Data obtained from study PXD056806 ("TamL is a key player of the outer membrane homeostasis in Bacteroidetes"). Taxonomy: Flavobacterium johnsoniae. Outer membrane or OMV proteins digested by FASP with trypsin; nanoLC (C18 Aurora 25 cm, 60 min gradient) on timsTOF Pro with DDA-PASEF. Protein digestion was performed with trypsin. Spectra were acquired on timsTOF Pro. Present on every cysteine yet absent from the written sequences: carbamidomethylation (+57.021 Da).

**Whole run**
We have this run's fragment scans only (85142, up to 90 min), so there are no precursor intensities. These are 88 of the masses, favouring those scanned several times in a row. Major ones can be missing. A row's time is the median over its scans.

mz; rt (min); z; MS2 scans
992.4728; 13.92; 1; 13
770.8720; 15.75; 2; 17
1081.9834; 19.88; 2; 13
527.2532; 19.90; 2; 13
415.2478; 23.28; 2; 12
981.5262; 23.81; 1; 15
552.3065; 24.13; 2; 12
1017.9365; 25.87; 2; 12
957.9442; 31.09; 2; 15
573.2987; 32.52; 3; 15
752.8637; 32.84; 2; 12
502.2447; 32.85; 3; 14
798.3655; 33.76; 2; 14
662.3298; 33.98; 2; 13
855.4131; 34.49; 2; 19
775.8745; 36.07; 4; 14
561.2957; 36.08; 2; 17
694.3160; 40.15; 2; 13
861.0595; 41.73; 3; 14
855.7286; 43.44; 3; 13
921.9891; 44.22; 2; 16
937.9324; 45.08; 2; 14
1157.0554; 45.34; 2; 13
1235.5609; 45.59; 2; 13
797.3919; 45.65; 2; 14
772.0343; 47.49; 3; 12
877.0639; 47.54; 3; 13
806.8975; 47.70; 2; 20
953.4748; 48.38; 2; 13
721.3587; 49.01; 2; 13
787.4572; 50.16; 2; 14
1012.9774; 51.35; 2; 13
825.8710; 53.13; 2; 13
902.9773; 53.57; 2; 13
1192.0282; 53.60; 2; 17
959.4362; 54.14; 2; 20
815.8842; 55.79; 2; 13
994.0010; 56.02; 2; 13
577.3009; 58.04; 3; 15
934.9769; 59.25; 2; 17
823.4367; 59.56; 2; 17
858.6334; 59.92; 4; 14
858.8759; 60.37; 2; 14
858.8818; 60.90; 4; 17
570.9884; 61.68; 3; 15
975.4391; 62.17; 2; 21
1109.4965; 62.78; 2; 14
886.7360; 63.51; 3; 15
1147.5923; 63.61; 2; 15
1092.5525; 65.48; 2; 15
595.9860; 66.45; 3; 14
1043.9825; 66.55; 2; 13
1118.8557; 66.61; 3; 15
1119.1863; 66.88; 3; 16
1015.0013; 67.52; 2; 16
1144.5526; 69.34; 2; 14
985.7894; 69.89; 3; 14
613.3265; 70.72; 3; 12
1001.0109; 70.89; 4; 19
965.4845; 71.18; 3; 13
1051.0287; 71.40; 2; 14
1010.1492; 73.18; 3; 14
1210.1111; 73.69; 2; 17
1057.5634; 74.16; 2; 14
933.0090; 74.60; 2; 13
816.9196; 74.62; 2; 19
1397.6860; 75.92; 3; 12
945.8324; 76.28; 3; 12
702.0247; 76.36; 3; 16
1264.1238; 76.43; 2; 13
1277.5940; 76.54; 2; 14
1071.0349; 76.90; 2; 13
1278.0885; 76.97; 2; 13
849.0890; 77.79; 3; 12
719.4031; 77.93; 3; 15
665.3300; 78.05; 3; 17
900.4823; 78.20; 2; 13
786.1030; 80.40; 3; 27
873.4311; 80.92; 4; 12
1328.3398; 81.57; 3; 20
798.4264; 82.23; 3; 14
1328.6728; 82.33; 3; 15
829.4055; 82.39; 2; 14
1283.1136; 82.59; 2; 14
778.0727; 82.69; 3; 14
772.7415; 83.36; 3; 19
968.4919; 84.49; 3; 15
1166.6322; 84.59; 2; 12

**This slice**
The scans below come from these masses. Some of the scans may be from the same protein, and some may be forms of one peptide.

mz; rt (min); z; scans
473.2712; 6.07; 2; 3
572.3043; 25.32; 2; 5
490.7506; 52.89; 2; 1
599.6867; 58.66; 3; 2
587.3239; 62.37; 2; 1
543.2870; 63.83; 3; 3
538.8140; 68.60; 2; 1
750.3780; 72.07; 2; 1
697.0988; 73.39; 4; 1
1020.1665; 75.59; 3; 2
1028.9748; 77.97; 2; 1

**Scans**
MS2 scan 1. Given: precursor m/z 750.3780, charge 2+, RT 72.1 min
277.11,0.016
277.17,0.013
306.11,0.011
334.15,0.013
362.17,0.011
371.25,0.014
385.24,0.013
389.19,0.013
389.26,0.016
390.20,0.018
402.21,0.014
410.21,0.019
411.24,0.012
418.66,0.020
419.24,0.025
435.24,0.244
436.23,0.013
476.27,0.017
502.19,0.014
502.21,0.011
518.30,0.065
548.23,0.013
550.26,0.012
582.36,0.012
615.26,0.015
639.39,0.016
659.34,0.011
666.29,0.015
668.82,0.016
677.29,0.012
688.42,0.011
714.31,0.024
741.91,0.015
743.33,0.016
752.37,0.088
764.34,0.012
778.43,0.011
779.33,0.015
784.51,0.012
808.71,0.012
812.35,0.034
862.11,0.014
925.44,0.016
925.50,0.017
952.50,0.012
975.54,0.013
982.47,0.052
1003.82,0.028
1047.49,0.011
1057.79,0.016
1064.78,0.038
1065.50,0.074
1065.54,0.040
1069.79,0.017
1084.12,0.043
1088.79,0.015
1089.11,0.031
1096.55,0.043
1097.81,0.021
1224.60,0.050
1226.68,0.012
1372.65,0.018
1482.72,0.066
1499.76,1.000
Sequence: KFELGLFDDPYR 98%
Source protein: Periplasmic beta-glucosidase (SAMN05444388_101366, A0A1M5GDM2)
Marked peaks: 435.24 [y3 +PYR]; 550.26 [y4 +D]; 812.35 [y6 +FD]; 925.44 [y7 +L]; 982.47 [y8 +G]; 1224.60 [y10 +EL]; 518.30 [b4]; 1065.54 [b9]; 1499.76 [prec]

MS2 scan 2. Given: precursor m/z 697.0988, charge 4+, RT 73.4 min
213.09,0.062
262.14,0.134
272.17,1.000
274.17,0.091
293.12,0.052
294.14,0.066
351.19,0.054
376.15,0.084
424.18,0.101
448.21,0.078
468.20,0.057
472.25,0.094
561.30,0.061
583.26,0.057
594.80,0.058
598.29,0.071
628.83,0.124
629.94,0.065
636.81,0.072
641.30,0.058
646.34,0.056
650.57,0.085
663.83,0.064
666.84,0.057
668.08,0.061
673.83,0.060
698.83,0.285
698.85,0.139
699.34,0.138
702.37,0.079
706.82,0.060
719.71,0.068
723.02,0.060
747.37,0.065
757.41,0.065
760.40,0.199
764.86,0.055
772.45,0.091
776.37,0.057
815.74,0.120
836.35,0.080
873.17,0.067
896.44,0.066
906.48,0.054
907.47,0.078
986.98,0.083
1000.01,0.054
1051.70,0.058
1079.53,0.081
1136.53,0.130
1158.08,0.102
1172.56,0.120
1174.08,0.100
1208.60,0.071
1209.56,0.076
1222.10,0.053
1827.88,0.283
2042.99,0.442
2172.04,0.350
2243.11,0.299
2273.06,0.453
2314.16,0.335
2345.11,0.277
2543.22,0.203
Sequence: VAATEASASGIHWTFAPMVDISRDPR 90%
Source protein: Periplasmic beta-glucosidase (SAMN05444388_101366, A0A1M5GDM2)
Marked peaks: 272.17 [y2 +PR]; 628.83 [y11 2+]; 702.37 [y12 2+ +F]; 1827.88 [y15 +HWT]; 2314.16 [y21]; 1222.10 [y22 2+ +E]; 472.25 [b5]; 2042.99 [b20]; 2243.11 [b22 +IS]

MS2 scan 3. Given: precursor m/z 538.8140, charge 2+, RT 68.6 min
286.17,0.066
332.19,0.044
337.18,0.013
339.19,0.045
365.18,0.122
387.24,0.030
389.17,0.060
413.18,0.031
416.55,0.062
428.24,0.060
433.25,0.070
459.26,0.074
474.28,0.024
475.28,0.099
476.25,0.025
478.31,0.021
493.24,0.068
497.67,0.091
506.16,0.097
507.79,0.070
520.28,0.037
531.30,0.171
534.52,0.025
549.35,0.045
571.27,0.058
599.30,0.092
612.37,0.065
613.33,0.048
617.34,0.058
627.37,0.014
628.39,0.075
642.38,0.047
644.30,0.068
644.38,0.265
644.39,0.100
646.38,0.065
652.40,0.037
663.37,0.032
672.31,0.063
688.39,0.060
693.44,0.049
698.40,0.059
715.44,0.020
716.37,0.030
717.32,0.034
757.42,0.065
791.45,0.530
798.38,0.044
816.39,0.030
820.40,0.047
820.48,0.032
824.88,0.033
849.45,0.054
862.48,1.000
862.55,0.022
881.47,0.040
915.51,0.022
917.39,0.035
Sequence: TIAFIGPMVK 99%
Source protein: Periplasmic beta-glucosidase (SAMN05444388_101366, A0A1M5GDM2)
Marked peaks: 474.28 [y4]; 531.30 [y5 +G]; 644.38 [y6 +I]; 791.45 [y7 +F]; 862.48 [y8 +A]; 286.17 [b3 +TIA]

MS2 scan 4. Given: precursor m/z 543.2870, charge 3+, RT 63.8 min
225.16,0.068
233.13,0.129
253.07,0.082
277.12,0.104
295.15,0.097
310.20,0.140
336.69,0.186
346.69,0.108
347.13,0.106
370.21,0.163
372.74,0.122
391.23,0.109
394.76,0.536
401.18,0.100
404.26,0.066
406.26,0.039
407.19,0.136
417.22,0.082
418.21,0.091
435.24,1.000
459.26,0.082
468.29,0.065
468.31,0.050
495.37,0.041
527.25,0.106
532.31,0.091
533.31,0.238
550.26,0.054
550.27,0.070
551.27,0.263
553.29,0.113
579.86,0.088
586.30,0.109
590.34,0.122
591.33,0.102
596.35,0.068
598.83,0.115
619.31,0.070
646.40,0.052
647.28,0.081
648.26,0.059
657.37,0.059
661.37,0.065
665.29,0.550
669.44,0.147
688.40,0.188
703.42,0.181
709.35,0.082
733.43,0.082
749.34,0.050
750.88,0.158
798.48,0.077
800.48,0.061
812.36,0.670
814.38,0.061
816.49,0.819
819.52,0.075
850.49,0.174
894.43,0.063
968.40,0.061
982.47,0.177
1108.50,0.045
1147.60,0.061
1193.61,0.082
Relative to scan 1, this peptide measures about 128.10 Da heavier. Recurring here: scan 1's y3, y4, y6 and y8. Moved by the same mass: that scan's b4 to 646.40 (b5 here), b9 to 1193.61 (b10 here).
Sequence: KKFELGLFDDPYR 99%
Source protein: Periplasmic beta-glucosidase (SAMN05444388_101366, A0A1M5GDM2)
Marked peaks: 435.24 [y3 +PYR]; 550.26 [y4 +D]; 665.29 [y5 +D]; 812.36 [y6 +F]; 982.47 [y8 +GL]; 404.26 [b3 +KKF]; 533.31 [b4 +E]; 646.40 [b5 +L]; 703.42 [b6 +G]; 816.49 [b7 +L]; 1193.61 [b10 +FDD]; 417.22 [y3-H2O]; 418.21 [y3-NH3]; 647.28 [y5-H2O]; 648.26 [y5-NH3]; 798.48 [b7-H2O]; 277.12 [internal FE]

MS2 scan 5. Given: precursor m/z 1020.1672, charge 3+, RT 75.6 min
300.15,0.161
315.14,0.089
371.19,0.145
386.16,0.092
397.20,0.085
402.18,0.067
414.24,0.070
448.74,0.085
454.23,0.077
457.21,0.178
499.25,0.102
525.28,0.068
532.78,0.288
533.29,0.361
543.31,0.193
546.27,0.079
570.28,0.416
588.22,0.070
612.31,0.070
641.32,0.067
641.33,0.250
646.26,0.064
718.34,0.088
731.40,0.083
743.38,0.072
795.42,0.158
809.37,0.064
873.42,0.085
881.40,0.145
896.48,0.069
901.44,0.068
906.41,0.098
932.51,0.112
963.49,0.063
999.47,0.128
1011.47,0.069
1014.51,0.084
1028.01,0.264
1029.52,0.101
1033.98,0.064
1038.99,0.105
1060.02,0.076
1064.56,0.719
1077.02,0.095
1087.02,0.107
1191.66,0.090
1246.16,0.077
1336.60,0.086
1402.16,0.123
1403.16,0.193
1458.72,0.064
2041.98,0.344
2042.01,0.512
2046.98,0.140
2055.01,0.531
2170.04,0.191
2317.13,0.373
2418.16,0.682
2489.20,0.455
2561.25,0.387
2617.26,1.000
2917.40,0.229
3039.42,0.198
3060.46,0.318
Sequence: AALDAGAATFMNSFNDINGIPATGNAHLQR 90%
Source protein: Periplasmic beta-glucosidase (SAMN05444388_101366, A0A1M5GDM2)
Marked peaks: 795.42 [y7]; 896.48 [y8 +T]; 448.74 [y8 2+]; 1064.56 [y10 +PA]; 532.78 [y10 2+]; 731.40 [y14 2+]; 2170.04 [y20]; 2317.13 [y21 +F]; 2418.16 [y22 +T]; 2489.20 [y23 +A]; 2617.26 [y25 +GA]; 1402.16 [y27 2+ +DA]; 1458.72 [y28 2+ +L]; 371.19 [b4]; 499.25 [b6 +AG]; 570.28 [b7 +A]; 641.32 [b8 +A]; 1077.02 [y20-NH3 2+]; 1014.51 [prec-NH3 3+]; 457.21 [internal NDIN]
Probably co-isolated: EVQDFVYNNFEIPADLK/2 at m/z 1021.00, with 543.31 [y5]; 718.34 [b6]; 881.40 [b7]; 932.51 [y8]

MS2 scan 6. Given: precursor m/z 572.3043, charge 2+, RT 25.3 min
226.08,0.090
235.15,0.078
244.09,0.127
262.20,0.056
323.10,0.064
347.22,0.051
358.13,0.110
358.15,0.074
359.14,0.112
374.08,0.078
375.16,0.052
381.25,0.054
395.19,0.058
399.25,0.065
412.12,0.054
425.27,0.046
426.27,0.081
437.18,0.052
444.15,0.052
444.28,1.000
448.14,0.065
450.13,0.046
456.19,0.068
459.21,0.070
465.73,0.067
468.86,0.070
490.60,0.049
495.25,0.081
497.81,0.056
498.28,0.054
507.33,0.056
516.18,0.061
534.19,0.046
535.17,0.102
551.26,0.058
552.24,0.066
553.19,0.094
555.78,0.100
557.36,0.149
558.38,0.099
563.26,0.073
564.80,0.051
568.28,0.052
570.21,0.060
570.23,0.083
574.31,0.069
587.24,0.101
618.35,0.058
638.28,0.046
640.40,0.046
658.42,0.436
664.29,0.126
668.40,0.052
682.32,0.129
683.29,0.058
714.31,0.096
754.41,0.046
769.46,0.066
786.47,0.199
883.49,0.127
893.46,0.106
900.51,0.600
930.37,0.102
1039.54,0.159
Sequence: NENQTLPISK 99%
Source protein: Periplasmic beta-glucosidase (SAMN05444388_101366, A0A1M5GDM2)
Marked peaks: 444.28 [y4]; 557.36 [y5 +L]; 658.42 [y6 +T]; 786.47 [y7 +Q]; 900.51 [y8 +N]; 244.09 [b2 +NE]; 358.13 [b3 +N]; 587.24 [b5 +QT]; 426.27 [y4-H2O]; 640.40 [y6-H2O]; 883.49 [y8-NH3]; 226.08 [b2-H2O]; 570.21 [b5-NH3]; 682.32 [b6-H2O]; 683.29 [b6-NH3]; 425.27 [internal TLPI]

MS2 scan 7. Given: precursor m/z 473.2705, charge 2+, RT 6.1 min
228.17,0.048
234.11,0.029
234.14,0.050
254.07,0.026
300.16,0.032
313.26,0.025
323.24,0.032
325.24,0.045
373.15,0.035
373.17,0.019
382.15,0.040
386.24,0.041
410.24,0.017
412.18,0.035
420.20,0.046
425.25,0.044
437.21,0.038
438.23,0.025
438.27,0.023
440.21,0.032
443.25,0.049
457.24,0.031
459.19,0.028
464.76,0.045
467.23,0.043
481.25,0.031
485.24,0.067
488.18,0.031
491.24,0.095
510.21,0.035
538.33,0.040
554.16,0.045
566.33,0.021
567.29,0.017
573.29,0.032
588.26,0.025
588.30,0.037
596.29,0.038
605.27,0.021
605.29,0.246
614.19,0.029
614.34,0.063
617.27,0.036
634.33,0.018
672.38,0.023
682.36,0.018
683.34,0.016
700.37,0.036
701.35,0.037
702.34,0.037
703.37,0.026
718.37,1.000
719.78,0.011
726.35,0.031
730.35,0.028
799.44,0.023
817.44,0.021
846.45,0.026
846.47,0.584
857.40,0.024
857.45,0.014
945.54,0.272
Sequence: VKLNAGESK 99%
Source protein: Periplasmic beta-glucosidase (SAMN05444388_101366, A0A1M5GDM2)
Marked peaks: 234.14 [y2 +SK]; 420.20 [y4 +GE]; 491.24 [y5 +A]; 605.29 [y6 +N]; 718.37 [y7 +L]; 846.47 [y8 +K]; 228.17 [b2 +VK]; 799.44 [b8]; 588.26 [y6-NH3]; 700.37 [y7-H2O]; 701.35 [y7-NH3]; 323.24 [b3-H2O]; 438.27 [b4-NH3]; 566.33 [b6-NH3]; 313.26 [a3]; 464.76 [prec-NH3 2+]; 945.54 [prec]

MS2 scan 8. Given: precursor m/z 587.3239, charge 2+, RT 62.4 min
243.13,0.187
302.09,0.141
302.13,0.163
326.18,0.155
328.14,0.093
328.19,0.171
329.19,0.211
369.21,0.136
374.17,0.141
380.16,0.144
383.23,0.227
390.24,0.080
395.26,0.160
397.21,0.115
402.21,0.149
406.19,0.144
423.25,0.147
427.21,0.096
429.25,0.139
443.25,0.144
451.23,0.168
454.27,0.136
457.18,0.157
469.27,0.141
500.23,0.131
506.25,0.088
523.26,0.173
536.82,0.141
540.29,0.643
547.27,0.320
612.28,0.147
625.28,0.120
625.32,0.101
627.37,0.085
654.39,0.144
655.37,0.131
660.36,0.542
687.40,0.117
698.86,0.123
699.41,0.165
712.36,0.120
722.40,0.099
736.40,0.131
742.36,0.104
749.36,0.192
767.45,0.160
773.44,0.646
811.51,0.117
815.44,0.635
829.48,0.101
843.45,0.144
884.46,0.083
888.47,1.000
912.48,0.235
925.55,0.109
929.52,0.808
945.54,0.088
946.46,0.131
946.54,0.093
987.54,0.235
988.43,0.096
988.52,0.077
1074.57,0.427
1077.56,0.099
Sequence: VSVDLIDDAVK 99%
Source protein: Periplasmic beta-glucosidase (SAMN05444388_101366, A0A1M5GDM2)
Marked peaks: 547.27 [y5]; 660.36 [y6 +I]; 773.44 [y7 +L]; 888.47 [y8 +D]; 987.54 [y9 +V]; 1074.57 [y10 +S]; 627.37 [b6]; 302.13 [internal SVD]; 328.19 [internal VDL]

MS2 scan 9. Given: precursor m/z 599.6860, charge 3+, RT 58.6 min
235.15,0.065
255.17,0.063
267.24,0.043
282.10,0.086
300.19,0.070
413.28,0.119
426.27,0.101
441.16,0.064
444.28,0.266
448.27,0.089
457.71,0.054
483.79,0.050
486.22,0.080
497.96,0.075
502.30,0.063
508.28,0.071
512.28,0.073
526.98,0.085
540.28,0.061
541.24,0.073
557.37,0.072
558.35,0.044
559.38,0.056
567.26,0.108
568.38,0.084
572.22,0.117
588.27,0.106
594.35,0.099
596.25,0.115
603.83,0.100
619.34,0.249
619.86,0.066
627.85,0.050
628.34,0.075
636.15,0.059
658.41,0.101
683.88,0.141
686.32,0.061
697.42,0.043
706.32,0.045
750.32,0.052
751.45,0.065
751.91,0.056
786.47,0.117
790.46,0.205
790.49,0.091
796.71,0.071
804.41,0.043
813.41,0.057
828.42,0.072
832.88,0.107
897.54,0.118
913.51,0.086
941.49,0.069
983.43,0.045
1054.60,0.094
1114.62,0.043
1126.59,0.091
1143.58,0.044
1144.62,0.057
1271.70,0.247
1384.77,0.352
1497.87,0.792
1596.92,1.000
Compared with scan 6, the neutral mass is about 653.44 Da heavier. Recurring here: that scan's y4, y5, y6 and y7. Moved by the same mass: that scan's b2 to 897.54 (b8 here).
Sequence: SIVLLKNENQTLPISK 99%
Source protein: Periplasmic beta-glucosidase (SAMN05444388_101366, A0A1M5GDM2)
Marked peaks: 444.28 [y4]; 557.37 [y5 +L]; 658.41 [y6 +T]; 786.47 [y7 +Q]; 1143.58 [y10 +NEN]; 1271.70 [y11 +K]; 1384.77 [y12 +L]; 1497.87 [y13 +L]; 1596.92 [y14 +V]; 300.19 [b3 +SIV]; 413.28 [b4 +L]; 897.54 [b8]; 426.27 [y4-H2O]; 1126.59 [y10-NH3]; 683.88 [y12-H2O 2+]; 790.46 [y14-NH3 2+]

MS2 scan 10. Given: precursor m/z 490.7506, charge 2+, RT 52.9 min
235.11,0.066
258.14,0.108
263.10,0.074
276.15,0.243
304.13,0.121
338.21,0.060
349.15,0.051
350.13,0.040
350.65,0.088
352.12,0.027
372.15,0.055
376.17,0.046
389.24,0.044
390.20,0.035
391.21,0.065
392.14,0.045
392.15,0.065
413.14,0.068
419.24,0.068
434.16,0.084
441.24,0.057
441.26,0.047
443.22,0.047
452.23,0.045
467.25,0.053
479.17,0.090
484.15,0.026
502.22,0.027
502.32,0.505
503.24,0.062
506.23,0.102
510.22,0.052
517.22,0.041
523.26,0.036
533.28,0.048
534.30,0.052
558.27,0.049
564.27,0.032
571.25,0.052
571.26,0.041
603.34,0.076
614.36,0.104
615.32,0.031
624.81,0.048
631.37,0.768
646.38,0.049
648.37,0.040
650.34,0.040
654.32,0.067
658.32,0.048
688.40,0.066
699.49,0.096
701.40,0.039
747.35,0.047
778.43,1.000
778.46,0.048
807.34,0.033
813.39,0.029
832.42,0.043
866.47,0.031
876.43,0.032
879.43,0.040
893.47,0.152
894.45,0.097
Sequence: SDFELLEK 99%
Source protein: Periplasmic beta-glucosidase (SAMN05444388_101366, A0A1M5GDM2)
Marked peaks: 276.15 [y2 +EK]; 389.24 [y3 +L]; 502.32 [y4 +L]; 631.37 [y5 +E]; 778.43 [y6 +F]; 893.47 [y7 +D]; 350.13 [b3 +SDF]; 479.17 [b4 +E]; 258.14 [y2-H2O]; 876.43 [y7-NH3]; 263.10 [internal DF]; 390.20 [internal FEL]; 392.14 [internal DFE]

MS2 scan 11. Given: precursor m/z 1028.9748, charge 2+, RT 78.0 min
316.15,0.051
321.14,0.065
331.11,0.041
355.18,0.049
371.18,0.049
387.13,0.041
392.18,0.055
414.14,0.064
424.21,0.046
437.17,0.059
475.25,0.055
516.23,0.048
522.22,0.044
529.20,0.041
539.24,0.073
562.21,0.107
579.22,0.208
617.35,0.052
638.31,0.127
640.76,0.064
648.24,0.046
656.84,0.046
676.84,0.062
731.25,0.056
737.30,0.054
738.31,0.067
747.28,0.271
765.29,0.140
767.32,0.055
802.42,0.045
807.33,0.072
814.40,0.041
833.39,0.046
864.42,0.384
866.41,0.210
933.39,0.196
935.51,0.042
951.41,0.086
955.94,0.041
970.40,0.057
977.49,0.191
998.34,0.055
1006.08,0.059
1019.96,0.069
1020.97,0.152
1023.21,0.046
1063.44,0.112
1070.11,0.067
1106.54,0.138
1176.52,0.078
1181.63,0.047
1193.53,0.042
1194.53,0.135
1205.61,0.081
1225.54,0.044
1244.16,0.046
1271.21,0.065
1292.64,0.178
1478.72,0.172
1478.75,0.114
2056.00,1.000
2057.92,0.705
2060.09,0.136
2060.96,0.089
Sequence: ENMGFWSVELPEVDYNK 99%
Source protein: Periplasmic beta-glucosidase (SAMN05444388_101366, A0A1M5GDM2)
Marked peaks: 424.21 [y3 +YNK]; 539.24 [y4 +D]; 638.31 [y5 +V]; 864.42 [y7 +PE]; 977.49 [y8 +L]; 1106.54 [y9 +E]; 1205.61 [y10 +V]; 1292.64 [y11 +S]; 1478.72 [y12 +W]; 579.22 [b5]; 765.29 [b6 +W]; 951.41 [b8 +SV]; 1193.53 [b10 +EL]; 522.22 [y4-NH3]; 833.39 [y14-NH3 2+]; 955.94 [y16-NH3 2+]; 414.14 [b4-H2O]; 747.28 [b6-H2O]; 933.39 [b8-H2O]; 1063.44 [b9-NH3]; 1176.52 [b10-NH3]; 1019.96 [prec-H2O 2+]

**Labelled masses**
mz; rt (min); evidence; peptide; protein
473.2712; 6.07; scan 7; VKLNAGESK; Periplasmic beta-glucosidase (A0A1M5GDM2)
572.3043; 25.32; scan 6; NENQTLPISK; Periplasmic beta-glucosidase (A0A1M5GDM2)
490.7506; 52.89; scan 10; SDFELLEK; Periplasmic beta-glucosidase (A0A1M5GDM2)
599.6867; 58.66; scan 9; SIVLLKNENQTLPISK; Periplasmic beta-glucosidase (A0A1M5GDM2)
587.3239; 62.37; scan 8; VSVDLIDDAVK; Periplasmic beta-glucosidase (A0A1M5GDM2)
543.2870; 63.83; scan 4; KKFELGLFDDPYR; Periplasmic beta-glucosidase (A0A1M5GDM2)
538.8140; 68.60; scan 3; TIAFIGPMVK; Periplasmic beta-glucosidase (A0A1M5GDM2)
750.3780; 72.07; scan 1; KFELGLFDDPYR; Periplasmic beta-glucosidase (A0A1M5GDM2)
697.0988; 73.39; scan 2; VAATEASASGIHWTFAPMVDISRDPR; Periplasmic beta-glucosidase (A0A1M5GDM2)
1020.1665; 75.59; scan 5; AALDAGAATFMNSFNDINGIPATGNAHLQR; Periplasmic beta-glucosidase (A0A1M5GDM2)
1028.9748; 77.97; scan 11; ENMGFWSVELPEVDYNK; Periplasmic beta-glucosidase (A0A1M5GDM2)

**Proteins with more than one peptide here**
- Scans 1, 2, 3, 4, 5, 6, 7, 8, 9, 10 and 11: 11 peptides of Periplasmic beta-glucosidase (SAMN05444388_101366, A0A1M5GDM2). These scans cover residues 134-159, 235-264, 330-340, 345-357, 384-399, 403-412, 416-432, 686-694 and 736-743 of its 743 residues.